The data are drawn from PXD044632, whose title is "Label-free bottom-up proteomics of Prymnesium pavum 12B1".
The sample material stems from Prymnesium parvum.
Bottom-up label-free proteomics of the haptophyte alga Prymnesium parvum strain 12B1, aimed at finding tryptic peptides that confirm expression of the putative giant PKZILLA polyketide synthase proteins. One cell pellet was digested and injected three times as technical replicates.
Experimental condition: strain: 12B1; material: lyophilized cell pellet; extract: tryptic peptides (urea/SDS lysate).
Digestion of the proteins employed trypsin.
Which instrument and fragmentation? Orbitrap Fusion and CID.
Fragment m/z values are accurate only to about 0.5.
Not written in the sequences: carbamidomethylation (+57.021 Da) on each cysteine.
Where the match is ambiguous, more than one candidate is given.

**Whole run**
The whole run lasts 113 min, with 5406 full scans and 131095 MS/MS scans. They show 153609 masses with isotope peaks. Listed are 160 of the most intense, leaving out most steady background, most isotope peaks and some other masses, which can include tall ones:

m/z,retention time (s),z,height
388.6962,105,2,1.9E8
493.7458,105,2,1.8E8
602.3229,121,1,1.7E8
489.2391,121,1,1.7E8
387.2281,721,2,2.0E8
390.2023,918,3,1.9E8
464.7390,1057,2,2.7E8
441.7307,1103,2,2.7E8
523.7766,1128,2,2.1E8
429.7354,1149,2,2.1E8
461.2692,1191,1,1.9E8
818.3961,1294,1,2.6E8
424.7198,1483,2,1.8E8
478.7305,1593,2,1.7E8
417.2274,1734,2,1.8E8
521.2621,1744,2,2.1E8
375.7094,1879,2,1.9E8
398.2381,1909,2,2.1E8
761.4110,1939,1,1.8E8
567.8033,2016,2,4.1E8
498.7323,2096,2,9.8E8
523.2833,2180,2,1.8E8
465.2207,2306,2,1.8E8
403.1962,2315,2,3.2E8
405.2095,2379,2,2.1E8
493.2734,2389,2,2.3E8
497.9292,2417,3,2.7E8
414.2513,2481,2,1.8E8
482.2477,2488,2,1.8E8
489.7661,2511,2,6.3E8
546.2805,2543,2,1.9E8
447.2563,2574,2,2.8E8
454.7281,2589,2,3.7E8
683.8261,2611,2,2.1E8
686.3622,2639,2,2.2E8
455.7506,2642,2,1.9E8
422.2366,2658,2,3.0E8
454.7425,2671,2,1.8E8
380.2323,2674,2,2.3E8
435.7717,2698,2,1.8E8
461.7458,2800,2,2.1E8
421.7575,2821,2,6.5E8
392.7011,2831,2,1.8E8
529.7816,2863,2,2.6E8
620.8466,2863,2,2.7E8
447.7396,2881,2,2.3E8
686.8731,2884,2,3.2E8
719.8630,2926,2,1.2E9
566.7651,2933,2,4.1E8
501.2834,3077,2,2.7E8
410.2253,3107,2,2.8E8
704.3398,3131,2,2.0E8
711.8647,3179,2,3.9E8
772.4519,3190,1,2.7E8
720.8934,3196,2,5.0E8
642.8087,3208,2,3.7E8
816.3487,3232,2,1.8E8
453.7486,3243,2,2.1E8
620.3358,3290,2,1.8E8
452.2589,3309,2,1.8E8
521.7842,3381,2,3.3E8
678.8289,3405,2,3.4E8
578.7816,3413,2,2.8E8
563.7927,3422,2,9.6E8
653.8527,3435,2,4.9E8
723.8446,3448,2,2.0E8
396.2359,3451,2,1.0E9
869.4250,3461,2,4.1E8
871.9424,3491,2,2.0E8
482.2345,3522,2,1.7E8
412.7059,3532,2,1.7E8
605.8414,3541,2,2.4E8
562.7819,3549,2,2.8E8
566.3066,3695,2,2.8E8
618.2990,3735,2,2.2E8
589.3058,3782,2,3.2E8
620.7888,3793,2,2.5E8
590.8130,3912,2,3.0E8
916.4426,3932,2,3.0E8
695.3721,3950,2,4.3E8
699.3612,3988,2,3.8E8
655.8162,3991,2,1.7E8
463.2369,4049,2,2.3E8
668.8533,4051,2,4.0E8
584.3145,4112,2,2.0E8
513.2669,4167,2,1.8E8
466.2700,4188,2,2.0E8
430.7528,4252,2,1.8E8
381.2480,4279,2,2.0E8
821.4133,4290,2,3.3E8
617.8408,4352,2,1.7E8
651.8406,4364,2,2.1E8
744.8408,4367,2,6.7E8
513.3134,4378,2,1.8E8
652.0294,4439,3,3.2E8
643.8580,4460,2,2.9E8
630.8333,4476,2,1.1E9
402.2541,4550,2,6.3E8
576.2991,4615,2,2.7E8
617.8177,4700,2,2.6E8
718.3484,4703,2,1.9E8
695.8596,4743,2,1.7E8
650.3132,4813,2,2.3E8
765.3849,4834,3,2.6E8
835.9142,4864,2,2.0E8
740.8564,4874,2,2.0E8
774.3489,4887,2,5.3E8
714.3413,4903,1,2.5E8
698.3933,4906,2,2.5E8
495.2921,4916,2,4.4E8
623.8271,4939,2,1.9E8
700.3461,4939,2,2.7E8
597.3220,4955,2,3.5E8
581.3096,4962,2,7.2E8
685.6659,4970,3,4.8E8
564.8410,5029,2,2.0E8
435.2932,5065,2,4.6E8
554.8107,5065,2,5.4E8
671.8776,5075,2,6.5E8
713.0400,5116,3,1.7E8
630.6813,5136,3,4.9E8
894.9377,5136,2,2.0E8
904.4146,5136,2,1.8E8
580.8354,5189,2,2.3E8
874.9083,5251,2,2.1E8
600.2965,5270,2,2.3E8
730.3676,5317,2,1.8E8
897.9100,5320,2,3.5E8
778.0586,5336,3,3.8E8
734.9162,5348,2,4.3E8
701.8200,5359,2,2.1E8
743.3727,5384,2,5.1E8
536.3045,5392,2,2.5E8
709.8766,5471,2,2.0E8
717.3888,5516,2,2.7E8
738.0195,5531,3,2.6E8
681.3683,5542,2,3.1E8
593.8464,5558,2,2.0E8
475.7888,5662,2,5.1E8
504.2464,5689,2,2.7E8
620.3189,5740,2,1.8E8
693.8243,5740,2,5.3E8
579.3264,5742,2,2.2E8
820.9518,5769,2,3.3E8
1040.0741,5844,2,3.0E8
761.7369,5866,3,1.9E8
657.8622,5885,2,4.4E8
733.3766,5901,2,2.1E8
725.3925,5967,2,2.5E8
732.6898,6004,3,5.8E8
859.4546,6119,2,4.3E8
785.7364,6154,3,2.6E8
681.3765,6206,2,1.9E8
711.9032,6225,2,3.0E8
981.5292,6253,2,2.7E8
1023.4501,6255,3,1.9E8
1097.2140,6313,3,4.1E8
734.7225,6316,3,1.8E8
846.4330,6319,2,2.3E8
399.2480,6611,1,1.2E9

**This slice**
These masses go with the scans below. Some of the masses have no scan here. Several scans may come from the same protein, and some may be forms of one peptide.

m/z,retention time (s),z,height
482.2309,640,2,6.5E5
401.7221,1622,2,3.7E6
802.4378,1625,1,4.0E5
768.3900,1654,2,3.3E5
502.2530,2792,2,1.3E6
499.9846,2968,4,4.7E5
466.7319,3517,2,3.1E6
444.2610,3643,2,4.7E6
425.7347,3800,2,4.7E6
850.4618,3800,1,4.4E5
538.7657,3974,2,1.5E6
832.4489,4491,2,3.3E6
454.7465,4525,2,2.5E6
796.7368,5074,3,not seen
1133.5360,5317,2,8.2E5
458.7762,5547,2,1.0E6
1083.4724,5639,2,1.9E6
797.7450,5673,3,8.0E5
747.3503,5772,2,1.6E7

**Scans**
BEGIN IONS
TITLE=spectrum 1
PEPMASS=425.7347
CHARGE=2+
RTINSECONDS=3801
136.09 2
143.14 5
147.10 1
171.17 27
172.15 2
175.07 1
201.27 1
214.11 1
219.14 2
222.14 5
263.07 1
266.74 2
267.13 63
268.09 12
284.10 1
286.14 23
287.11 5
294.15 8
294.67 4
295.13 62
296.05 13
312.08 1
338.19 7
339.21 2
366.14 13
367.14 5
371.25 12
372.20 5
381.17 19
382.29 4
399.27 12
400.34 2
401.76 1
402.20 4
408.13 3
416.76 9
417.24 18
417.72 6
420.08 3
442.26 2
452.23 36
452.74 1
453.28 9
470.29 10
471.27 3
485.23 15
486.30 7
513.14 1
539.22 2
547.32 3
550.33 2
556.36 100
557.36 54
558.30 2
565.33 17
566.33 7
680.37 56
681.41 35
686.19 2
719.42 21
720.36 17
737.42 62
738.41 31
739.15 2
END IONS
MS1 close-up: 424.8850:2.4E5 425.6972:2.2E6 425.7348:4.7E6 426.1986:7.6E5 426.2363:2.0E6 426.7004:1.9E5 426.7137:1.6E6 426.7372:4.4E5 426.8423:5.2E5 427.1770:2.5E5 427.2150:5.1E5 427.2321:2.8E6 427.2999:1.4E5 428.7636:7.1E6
Peak assignments:
a2	143.14
y1	147.10
b2	171.17
b3	286.14
y2	294.15
a4	371.25
y3	381.17
y3 13C	382.29
b4	399.27
b4 13C	400.34
precursor-H2O^2+	416.76
y4	452.23
b5	470.29
b5 13C	471.27
y5-H2O	547.32
y5	565.33
y5 13C	566.33
y6	680.37
y7-H2O	719.42
y7	737.42
y7 13C	738.41
Proposed peptide: LGDLASFK
Posterior probability: 99%
Also possible: nothing close

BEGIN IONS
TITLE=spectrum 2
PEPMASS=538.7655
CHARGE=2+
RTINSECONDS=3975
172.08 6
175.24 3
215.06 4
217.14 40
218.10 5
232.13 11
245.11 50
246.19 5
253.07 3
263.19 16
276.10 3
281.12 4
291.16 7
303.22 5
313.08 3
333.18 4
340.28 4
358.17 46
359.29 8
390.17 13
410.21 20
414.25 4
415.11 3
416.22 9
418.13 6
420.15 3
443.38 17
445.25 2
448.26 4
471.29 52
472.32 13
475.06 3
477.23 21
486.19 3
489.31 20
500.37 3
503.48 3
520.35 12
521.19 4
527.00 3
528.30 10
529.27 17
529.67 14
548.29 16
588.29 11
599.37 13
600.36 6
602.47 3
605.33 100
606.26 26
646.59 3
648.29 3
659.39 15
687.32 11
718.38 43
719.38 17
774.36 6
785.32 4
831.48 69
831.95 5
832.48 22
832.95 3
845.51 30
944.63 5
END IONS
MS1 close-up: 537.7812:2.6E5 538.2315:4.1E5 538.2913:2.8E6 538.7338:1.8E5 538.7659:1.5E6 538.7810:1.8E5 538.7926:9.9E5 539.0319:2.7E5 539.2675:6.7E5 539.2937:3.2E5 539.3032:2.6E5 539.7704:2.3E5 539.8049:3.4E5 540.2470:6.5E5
Peak assignments:
y1	175.24
b2 or y2	232.13
y5^2+	245.11
y3	303.22
a3 or y4	390.17
b3	418.13
b4	475.06
y5	489.31
y9^2+	503.48
precursor-H2O^2+	529.67
b5	588.29
y6	602.47
y7	659.39
b6	687.32
b7	774.36
y8	845.51
Proposed peptide: ACWGIVSAGR
Posterior probability: 99%
Also possible: nothing close

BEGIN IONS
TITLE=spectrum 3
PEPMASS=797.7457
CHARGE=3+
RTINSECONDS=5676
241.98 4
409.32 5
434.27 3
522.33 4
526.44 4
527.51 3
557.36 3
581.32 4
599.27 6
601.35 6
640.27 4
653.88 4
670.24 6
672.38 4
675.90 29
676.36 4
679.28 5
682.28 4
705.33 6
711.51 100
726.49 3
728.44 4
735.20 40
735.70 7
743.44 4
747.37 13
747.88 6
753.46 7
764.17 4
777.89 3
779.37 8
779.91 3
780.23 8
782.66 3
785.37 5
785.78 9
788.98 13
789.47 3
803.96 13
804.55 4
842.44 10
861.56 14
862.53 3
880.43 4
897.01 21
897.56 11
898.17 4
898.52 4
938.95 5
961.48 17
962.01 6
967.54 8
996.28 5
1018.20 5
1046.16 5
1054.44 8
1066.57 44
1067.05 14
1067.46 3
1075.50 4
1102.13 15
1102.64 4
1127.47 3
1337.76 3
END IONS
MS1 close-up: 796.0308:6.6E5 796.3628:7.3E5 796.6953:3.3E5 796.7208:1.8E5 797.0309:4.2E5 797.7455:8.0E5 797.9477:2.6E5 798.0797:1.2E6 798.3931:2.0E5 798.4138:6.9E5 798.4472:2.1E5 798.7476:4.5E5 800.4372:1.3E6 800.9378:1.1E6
Peak assignments:
b3-H2O	241.98
y3	409.32
y4	522.33
b6-H2O	581.32
b6	599.27
b7	670.24
y19^3+	711.51
y20^3+	735.20
y13^2+ or b14-H2O^2+	747.37
y7	779.37
b8	785.37
y14^2+	803.96
y15^2+	861.56
y16^2+	897.01
y17^2+	961.48
y9	967.54
y18^2+	1018.20
b10	1054.44
y19^2+	1066.57
y20^2+	1102.13
y10	1127.47
y12	1337.76
Proposed peptide: TSAPLEADIRPLCSTGSILYAR
Posterior probability: 99%
Also possible: nothing close

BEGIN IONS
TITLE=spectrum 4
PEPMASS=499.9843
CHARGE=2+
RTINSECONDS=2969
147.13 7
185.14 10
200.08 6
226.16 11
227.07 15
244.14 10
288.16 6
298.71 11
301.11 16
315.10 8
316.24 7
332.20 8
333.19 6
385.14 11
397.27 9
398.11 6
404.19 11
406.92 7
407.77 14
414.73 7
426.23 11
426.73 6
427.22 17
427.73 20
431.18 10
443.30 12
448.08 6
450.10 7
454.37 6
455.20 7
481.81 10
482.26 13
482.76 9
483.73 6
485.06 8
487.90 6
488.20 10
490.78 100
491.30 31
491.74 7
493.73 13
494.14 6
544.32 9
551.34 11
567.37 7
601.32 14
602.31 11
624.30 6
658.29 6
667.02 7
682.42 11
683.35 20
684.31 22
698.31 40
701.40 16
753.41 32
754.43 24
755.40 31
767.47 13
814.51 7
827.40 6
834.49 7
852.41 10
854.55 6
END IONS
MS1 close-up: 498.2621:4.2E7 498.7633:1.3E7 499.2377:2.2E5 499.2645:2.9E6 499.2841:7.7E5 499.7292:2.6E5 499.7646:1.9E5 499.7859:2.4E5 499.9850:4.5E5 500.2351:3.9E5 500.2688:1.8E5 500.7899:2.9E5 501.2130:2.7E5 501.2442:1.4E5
Peak assignments: -
Proposed peptide: none found

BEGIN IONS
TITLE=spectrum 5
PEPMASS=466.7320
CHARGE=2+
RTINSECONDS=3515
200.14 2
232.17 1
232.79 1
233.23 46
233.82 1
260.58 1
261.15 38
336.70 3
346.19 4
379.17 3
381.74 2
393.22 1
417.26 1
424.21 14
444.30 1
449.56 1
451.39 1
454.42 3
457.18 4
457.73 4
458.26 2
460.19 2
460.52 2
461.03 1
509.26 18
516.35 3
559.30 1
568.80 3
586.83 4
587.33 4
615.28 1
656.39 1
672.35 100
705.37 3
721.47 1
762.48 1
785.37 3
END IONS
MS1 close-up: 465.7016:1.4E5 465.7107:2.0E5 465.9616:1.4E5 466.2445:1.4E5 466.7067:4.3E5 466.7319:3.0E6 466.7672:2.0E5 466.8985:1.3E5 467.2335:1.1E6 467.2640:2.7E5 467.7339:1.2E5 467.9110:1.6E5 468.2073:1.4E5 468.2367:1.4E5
Peak assignments:
y2	232.17
a2	233.23
b2	261.15
y5^2+	336.70
y3	346.19
b3	424.21
precursor-H2O^2+	457.73
y4	509.26
b4	587.33
y5	672.35
y6	785.37
Proposed peptide: FLYYNGR
Posterior probability: 99%
Also possible: nothing close

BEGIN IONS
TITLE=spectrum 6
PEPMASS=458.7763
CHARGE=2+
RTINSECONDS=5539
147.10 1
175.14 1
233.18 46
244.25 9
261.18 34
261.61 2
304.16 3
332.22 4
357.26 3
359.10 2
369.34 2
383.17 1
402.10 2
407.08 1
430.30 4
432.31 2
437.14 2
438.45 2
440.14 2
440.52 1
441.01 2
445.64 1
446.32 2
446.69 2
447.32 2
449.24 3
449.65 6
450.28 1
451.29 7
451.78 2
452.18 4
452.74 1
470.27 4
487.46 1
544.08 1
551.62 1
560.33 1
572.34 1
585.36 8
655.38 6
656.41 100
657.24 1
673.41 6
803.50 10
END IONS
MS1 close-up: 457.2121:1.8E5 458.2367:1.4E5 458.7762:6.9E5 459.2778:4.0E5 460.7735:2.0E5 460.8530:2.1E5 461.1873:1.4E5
Peak assignments:
a2	233.18
y2	244.25
b2	261.18
a3	304.16
b3	332.22
y3	357.26
b4	447.32
y4	470.27
y5	585.36
b6-H2O	655.38
y6	656.41
y6 13C	657.24
b6	673.41
y7	803.50
Proposed peptide: LFADLLPK
Posterior probability: 99%
Also possible: nothing close

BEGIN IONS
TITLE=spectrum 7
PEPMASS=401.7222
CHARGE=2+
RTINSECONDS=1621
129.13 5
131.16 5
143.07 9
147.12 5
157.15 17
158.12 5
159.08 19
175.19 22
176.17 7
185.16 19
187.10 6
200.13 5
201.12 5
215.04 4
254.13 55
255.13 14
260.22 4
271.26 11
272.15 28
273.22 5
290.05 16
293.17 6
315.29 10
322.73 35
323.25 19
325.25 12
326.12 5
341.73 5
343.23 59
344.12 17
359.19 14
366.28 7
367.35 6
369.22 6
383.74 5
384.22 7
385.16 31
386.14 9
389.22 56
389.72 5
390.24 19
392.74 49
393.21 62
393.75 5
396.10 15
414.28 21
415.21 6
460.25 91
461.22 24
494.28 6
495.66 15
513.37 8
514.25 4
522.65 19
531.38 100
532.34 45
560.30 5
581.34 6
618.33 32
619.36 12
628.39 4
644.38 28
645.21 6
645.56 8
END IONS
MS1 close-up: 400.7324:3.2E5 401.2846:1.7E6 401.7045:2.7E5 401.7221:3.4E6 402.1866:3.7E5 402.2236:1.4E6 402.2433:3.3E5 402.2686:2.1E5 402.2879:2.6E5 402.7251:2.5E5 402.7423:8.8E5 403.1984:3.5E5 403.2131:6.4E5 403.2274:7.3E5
Peak assignments:
a2	131.16
y1-H2O	157.15
b2	159.08
y1	175.19
b3-H2O	254.13
b3	272.15
y2	290.05
y6^2+	322.73
b4-H2O	325.25
b4	343.23
y3	389.22
precursor-H2O^2+	393.21
b5	414.28
b5 13C	415.21
y4	460.25
y4 13C	461.22
y5	531.38
y5 13C	532.34
b7	628.39
y6	644.38
y6 13C	645.21
Proposed peptide: ASLAAVDR
Posterior probability: 99%
Also possible: nothing close

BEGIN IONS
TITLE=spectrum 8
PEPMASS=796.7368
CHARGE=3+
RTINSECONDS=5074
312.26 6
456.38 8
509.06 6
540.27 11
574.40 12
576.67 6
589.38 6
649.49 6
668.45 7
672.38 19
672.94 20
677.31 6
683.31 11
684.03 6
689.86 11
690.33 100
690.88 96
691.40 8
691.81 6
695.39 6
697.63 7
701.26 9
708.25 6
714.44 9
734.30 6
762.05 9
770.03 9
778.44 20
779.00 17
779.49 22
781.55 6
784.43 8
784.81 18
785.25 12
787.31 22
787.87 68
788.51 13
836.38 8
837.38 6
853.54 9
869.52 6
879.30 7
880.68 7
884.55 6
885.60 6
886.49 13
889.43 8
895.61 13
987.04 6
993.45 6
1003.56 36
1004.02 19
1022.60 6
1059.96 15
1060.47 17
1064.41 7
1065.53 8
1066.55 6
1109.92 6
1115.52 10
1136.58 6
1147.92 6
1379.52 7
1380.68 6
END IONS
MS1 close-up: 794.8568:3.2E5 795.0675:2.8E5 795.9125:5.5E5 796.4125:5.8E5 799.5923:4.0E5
Peak assignments:
y14^2+	672.94
b15^2+ or y7-H2O	714.44
y16^2+	787.31
y18-H2O^2+	886.49
y18^2+	895.61
y20^2+	1003.56
y21^2+	1060.47
b11	1115.52
Proposed peptide: VAVLDTGCDLAAAGLQTTSDGKPK
Posterior probability: 90%
Also possible: nothing close

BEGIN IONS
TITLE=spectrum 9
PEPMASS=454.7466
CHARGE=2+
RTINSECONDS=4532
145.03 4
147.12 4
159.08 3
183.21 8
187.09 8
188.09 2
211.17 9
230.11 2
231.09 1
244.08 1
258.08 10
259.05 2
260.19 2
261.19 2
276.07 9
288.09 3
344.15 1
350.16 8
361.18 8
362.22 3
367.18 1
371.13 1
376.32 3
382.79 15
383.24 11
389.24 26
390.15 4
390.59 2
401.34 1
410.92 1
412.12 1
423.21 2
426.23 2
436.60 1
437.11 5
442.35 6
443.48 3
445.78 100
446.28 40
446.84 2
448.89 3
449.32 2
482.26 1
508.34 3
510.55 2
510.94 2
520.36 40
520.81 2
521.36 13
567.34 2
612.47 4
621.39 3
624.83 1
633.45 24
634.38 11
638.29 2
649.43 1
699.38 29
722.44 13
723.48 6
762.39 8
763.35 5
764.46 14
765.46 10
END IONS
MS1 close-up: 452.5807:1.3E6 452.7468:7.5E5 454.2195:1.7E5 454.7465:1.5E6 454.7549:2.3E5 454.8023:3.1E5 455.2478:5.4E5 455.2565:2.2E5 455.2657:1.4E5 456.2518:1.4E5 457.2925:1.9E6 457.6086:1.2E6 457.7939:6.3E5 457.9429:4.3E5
Peak assignments:
b2	145.03
y1	147.12
b3-H2O	258.08
b3	276.07
a4	361.18
y6^2+	382.79
b4	389.24
b4 13C	390.15
precursor-H2O^2+	445.78
y4	520.36
a6	621.39
y5	633.45
y5 13C	634.38
b7	762.39
y6	764.46
Proposed peptide: GSMLPYLK
Posterior probability: 99%
Also possible: nothing close

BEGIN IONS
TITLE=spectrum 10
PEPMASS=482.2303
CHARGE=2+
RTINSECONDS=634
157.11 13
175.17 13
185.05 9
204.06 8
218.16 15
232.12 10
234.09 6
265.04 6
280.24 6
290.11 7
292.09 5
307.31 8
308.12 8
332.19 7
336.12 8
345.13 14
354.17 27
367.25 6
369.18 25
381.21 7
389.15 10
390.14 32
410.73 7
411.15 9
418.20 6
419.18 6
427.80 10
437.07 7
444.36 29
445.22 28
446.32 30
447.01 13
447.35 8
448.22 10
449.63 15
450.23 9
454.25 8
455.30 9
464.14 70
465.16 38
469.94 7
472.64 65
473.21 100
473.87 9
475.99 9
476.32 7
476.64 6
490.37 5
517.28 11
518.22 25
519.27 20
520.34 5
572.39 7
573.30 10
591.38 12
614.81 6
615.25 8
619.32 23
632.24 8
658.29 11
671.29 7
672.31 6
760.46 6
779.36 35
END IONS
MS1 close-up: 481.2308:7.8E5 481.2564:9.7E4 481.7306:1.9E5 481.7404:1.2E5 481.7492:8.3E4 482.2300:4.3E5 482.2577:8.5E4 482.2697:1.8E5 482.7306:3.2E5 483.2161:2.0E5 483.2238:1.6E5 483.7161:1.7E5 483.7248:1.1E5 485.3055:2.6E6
Peak assignments:
a2	157.11
b2	185.05
y2	204.06
y3	332.19
b3	345.13
y7^2+	390.14
a4	418.20
b4	446.32
y8^2+	447.01
precursor-H2O^2+	473.21
y5	518.22
y6	619.32
b6	632.24
b7	760.46
y7	779.36
Proposed peptide: ALCTGEQGK
Posterior probability: 99%
Also possible: nothing close

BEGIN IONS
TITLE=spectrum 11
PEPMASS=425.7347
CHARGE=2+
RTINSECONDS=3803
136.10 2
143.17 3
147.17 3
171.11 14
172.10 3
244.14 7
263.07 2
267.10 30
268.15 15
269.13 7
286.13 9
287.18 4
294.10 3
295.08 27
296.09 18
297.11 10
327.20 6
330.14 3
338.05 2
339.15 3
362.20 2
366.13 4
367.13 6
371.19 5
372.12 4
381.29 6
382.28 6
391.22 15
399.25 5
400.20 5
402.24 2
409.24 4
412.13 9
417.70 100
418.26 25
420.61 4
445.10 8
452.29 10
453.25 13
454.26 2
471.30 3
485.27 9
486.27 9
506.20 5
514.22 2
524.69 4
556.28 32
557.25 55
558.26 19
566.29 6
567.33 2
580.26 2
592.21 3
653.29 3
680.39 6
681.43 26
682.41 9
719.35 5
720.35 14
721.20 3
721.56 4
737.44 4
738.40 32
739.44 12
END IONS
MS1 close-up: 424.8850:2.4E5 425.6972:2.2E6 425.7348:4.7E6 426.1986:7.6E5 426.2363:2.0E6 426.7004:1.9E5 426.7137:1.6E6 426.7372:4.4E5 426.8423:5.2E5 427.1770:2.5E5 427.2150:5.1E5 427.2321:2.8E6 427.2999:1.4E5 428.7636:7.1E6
Same precursor as scan 1 and at about the same time. Recurring here: that scan's b2, b3, b4, y1, y2, y4, y6 and y7.
Peak assignments:
a2	143.17
y1	147.17
b2	171.11
b3	286.13
y2	294.10
b4	399.25
precursor-NH3^2+	417.70
y4	452.29
b6	557.25
b6 13C	558.26
y6	680.39
y7-H2O	719.35
y7-NH3	720.35
y7-NH3 13C	721.20
y7	737.44
Proposed peptide: LGDLASFK
Posterior probability: 99%
Also possible: nothing close

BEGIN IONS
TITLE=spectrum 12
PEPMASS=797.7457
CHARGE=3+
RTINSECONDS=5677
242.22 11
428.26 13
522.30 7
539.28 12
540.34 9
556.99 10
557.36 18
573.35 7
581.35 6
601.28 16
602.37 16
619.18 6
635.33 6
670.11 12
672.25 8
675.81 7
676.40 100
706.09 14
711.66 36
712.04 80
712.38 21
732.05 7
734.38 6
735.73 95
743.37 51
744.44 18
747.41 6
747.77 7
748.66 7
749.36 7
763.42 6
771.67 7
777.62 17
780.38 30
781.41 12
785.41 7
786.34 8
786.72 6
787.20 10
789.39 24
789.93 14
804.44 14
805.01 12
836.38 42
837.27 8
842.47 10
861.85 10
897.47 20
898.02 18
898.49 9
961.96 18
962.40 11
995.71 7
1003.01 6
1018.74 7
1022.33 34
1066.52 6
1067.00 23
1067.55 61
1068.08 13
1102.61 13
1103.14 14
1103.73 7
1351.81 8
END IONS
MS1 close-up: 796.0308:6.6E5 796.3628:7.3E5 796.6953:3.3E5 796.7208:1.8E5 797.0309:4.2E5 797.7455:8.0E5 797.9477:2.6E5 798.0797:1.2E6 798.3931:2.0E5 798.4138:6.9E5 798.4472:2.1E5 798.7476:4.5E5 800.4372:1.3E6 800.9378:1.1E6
Same precursor as scan 3 and at about the same time. The peaks in common include that scan's b8, y4, y14^2+, y15^2+, y16^2+, y17^2+, y19^2+ and y19^3+.
Peak assignments:
b3-H2O	242.22
y4	522.30
b6-H2O	581.35
y5	635.33
y19^3+	711.66
b8	785.41
y14^2+	804.44
y15^2+	861.85
y16^2+	897.47
y17^2+	961.96
y19^2+	1067.00
Proposed peptide: TSAPLEADIRPLCSTGSILYAR
Posterior probability: 90%
Also possible: nothing close

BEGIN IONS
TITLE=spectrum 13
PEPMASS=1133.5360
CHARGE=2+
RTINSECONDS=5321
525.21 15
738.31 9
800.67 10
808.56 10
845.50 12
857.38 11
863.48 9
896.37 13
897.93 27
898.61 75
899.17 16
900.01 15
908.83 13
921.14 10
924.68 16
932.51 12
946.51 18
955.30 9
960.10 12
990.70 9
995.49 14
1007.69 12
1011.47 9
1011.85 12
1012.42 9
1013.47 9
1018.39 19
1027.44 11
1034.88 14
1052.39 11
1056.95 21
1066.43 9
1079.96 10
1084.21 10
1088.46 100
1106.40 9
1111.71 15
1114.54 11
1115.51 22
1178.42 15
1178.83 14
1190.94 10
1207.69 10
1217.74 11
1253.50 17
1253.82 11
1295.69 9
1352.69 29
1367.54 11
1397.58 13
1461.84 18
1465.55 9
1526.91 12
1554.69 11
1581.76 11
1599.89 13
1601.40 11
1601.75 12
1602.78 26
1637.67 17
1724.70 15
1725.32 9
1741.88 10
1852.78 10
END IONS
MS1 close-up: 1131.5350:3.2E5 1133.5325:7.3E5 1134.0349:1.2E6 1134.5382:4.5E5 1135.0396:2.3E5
Peak assignments:
y5 or b5-NH3	525.21
y10 or b9-H2O	896.37
b10-H2O	995.49
y11	1011.47
b10	1013.47
y13	1253.50
y14 or b13-H2O	1352.69
y15	1465.55
b16-NH3	1554.69
y17	1637.67
y18	1724.70
b18	1741.88
y19	1852.78
Proposed peptide: GGWIQSGDIVNQDGSGGISAYGK
Posterior probability: 90%
Also possible: nothing close

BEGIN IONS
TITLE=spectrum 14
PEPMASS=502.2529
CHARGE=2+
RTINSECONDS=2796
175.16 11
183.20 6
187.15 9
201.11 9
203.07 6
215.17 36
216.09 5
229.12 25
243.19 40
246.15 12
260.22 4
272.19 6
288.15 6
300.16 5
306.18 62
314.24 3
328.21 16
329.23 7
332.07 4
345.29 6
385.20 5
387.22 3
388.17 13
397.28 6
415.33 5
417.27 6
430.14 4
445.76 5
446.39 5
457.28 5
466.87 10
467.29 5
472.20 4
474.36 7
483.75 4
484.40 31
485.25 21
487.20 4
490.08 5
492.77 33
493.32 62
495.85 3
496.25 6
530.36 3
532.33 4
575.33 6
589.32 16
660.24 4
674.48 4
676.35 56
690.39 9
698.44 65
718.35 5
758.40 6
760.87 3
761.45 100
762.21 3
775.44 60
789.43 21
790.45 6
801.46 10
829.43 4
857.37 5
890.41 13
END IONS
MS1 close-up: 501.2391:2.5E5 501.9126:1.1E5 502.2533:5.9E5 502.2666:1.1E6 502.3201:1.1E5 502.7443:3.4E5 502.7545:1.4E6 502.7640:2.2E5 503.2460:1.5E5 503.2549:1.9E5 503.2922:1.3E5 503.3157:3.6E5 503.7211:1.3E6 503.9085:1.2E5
Peak assignments:
y1	175.16
a2	201.11
b2	229.12
y2	246.15
a3	300.16
b3	328.21
y3	345.29
a4	387.22
y7^2+	388.17
b4-H2O	397.28
b4	415.33
y8^2+	445.76
y4-NH3	457.28
y4	474.36
precursor-H2O^2+	493.32
b5	530.36
y5	589.32
y6	676.35
y7	775.44
a8	801.46
b8	829.43
y8	890.41
Proposed peptide: LDVSDEVAR
Posterior probability: 99%
Also possible: nothing close

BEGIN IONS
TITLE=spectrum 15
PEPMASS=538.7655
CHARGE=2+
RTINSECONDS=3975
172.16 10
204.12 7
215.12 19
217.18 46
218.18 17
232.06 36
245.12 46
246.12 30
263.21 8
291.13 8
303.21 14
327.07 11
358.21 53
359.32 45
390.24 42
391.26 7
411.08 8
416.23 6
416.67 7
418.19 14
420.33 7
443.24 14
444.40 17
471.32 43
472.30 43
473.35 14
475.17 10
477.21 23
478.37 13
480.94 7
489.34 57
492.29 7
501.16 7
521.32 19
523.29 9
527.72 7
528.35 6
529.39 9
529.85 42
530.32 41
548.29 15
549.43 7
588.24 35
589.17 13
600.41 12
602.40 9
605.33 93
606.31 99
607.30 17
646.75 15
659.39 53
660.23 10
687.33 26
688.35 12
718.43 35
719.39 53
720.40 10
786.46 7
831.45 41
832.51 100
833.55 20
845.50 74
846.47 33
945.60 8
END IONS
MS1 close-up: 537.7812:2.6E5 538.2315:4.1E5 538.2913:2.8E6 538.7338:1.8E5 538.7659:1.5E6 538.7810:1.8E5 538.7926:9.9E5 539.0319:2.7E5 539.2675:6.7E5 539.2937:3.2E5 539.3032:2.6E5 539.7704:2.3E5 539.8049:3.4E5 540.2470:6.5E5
Same precursor as scan 2 and at about the same time. Shared peaks include that scan's b5, b6, y3, y5, y5^2+, y6, y7 and y8.
Peak assignments:
a2	204.12
y2-NH3	215.12
b2 or y2	232.06
y5^2+	245.12
y3	303.21
y4	390.24
y4 13C	391.26
b3	418.19
b4	475.17
y5	489.34
precursor-H2O^2+	529.85
b5	588.24
b5 13C	589.17
y6	602.40
y7	659.39
y7 13C	660.23
b6	687.33
b6 13C	688.35
y8	845.50
y8 13C	846.47
Proposed peptide: ACWGIVSAGR
Posterior probability: 99%
Also possible: nothing close

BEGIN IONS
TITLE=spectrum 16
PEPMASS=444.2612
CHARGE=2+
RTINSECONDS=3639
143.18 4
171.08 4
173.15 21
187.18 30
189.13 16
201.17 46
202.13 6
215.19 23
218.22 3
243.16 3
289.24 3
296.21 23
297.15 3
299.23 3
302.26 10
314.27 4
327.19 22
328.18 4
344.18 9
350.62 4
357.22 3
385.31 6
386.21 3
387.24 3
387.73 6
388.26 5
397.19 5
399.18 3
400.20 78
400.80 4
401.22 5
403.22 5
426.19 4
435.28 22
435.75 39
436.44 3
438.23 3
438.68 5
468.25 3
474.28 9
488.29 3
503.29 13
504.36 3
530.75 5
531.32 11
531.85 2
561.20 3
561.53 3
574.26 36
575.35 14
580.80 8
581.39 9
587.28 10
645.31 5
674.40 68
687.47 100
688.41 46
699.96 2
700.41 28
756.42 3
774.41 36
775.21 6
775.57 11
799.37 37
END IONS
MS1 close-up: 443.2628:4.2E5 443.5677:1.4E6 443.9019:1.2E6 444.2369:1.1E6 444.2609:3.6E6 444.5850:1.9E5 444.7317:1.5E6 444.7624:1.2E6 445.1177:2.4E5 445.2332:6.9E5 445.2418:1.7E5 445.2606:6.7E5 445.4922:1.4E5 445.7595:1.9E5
Peak assignments:
a2	173.15
b2	201.17
y2	218.22
y3	289.24
b3-H2O	296.21
b3	314.27
y7^2+	344.18
a4	357.22
b4	385.31
y8^2+	387.73
y4	388.26
precursor-H2O^2+	435.75
y5	503.29
y5 13C	504.36
y6	574.26
y6 13C	575.35
b6-H2O	581.39
y7	687.47
y7 13C	688.41
y8-H2O	756.42
y8	774.41
Proposed peptide: ISLADVAAK
Posterior probability: 99%
Also possible: nothing close

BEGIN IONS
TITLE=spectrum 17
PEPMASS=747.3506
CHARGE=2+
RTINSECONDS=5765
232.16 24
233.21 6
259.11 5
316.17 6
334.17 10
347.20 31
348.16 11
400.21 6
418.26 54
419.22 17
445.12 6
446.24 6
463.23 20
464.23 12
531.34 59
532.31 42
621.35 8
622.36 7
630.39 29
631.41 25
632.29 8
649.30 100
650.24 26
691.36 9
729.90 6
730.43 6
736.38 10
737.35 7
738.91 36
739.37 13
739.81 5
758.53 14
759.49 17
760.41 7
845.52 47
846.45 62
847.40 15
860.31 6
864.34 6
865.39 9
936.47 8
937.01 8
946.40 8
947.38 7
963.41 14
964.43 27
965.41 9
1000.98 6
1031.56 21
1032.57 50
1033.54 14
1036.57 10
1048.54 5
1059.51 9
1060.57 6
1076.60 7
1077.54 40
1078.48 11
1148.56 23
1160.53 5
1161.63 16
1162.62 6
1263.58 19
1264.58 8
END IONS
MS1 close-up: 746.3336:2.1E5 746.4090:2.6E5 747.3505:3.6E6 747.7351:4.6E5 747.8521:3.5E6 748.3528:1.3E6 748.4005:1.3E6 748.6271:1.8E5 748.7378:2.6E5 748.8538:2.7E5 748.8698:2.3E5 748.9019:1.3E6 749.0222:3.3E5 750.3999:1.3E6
Peak assignments: -
Proposed peptide: none found

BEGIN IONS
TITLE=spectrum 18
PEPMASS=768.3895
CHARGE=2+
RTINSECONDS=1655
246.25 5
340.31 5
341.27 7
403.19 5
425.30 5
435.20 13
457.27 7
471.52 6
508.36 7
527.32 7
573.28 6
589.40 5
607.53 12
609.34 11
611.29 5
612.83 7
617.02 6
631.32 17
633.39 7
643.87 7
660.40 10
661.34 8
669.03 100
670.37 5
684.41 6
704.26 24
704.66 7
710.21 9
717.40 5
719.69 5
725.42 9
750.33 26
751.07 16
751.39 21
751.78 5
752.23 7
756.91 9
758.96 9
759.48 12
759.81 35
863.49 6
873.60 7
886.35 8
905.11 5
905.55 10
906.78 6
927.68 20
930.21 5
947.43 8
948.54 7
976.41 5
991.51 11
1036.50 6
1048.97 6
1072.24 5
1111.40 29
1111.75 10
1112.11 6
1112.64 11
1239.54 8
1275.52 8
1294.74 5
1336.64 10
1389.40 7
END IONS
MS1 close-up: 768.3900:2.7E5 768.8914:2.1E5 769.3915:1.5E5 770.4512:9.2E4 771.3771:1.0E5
Peak assignments:
b5	425.30
y5	435.20
b7	609.34
y7	631.32
y14^2+	669.03
y15^2+	704.26
precursor-H2O^2+	759.81
b10	905.55
y10	927.68
y12	1111.40
y13	1239.54
y14	1336.64
Proposed peptide: GAAPQPSPAQPVGGSSK
Posterior probability: 99%
Also possible: nothing close

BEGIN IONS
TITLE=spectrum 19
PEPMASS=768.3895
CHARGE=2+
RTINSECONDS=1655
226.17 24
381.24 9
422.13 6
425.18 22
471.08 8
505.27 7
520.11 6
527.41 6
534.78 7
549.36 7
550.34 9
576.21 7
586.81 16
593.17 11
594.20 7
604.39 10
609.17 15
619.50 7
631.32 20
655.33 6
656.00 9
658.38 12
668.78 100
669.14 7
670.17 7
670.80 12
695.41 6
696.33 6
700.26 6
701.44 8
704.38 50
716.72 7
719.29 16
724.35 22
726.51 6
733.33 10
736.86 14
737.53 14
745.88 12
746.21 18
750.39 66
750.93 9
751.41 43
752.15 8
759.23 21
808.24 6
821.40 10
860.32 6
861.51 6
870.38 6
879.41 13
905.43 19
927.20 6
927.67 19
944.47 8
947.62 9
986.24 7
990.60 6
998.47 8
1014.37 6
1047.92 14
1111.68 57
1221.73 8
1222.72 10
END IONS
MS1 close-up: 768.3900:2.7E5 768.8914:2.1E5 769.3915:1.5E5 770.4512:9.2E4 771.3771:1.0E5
Same precursor as scan 18 and at about the same time. Shared peaks include that scan's b5, b7, b10, y7, y10, y12, y14^2+ and y15^2+.
Peak assignments:
b5	425.18
b6-NH3	505.27
b7	609.17
y7	631.32
y14^2+	668.78
y15^2+	704.38
b10	905.43
y10	927.67
y11	1014.37
y12	1111.68
y13-H2O	1221.73
Proposed peptide: GAAPQPSPAQPVGGSSK
Posterior probability: 99%
Also possible: nothing close

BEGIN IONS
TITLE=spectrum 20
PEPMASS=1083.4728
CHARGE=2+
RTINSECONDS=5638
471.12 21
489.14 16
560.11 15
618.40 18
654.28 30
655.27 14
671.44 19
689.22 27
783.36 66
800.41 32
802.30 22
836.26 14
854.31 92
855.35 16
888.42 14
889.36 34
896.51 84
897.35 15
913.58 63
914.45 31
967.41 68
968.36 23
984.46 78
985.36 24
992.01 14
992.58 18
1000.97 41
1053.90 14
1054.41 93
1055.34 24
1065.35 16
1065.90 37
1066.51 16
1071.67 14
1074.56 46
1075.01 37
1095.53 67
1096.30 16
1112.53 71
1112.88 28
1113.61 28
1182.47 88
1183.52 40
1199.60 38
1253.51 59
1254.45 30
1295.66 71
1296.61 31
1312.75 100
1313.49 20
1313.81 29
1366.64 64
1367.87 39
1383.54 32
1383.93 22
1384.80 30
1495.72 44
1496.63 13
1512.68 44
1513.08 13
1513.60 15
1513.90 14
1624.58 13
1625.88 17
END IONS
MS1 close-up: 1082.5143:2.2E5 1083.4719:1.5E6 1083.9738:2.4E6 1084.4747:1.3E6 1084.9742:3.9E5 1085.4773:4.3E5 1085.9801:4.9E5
Peak assignments:
b5-NH3 or y5	654.28
b5	671.44
y6 or b6-NH3	783.36
b6	800.41
y7-H2O	836.26
y7	854.31
y7 13C	855.35
b7-NH3	896.51
b7-NH3 13C	897.35
b7	913.58
b7 13C	914.45
y8	967.41
y8 13C	968.36
b8	984.46
b8 13C	985.36
b17^2+	1000.97
y9	1054.41
y9 13C	1055.34
precursor-H2O^2+	1074.56
b9-NH3	1095.53
b9	1112.53
y10	1182.47
y10 13C	1183.52
b10	1199.60
y11	1253.51
y11 13C	1254.45
b11-NH3	1295.66
b11-NH3 13C	1296.61
b11	1312.75
y12	1366.64
b12	1383.54
y13	1495.72
y13 13C	1496.63
b13	1512.68
Proposed peptide: QREEQELAQSLAEEDDEF
Posterior probability: 99%
Also possible: nothing close

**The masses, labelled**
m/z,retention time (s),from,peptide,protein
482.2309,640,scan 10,ALCTGEQGK,PPIase cyclophilin-type domain-containing protein (A0AB34J6D4)
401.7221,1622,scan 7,ASLAAVDR,PCI domain-containing protein (A0AB34K766)
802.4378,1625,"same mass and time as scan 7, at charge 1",ASLAAVDR,PCI domain-containing protein (A0AB34K766)
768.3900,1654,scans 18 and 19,GAAPQPSPAQPVGGSSK,Uncharacterized protein (A0AB34IDW2)
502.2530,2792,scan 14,LDVSDEVAR,Calponin-homology (CH) domain-containing protein (A0AB34J062)
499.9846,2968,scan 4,no label,-
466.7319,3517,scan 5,FLYYNGR,PCI domain-containing protein (A0AB34K766)
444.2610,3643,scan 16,ISLADVAAK,PCI domain-containing protein (A0AB34K766)
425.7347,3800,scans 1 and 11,LGDLASFK,PCI domain-containing protein (A0AB34K766)
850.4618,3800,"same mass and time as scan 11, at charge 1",LGDLASFK,PCI domain-containing protein (A0AB34K766)
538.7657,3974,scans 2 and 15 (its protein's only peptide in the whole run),ACWGIVSAGR,"D-xylose 1-dehydrogenase (NADP(+), D-xylono-1,5-lactone-forming) (A0AB34K4M6) (rests on one peptide)"
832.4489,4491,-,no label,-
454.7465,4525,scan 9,GSMLPYLK,PCI domain-containing protein (A0AB34K766)
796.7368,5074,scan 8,VAVLDTGCDLAAAGLQTTSDGKPK,tripeptidyl-peptidase II (A0AB34IYD7)
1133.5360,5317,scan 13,GGWIQSGDIVNQDGSGGISAYGK,PPIase cyclophilin-type domain-containing protein (A0AB34J6D4)
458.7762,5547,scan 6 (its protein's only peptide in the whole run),LFADLLPK,Aquaporin (A0AB34JNH2) (rests on one peptide)
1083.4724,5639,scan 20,QREEQELAQSLAEEDDEF,PCI domain-containing protein (A0AB34K766)
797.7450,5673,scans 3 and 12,TSAPLEADIRPLCSTGSILYAR,inorganic diphosphatase (A0AB34JAU1)
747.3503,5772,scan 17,no label,-

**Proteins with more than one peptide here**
- Scans 1, 5, 7, 9, 11, 16 and 20: 6 peptides of PCI domain-containing protein (AB1Y20_001067, A0AB34K766). These scans cover residues 32-39, 248-254, 315-322, 329-336, 377-385 and 475-492 of its 492 residues.
- Scans 10 and 13: 2 peptides of PPIase cyclophilin-type domain-containing protein (AB1Y20_005390, A0AB34J6D4). These scans cover residues 158-166 and 186-208 of its 386 residues.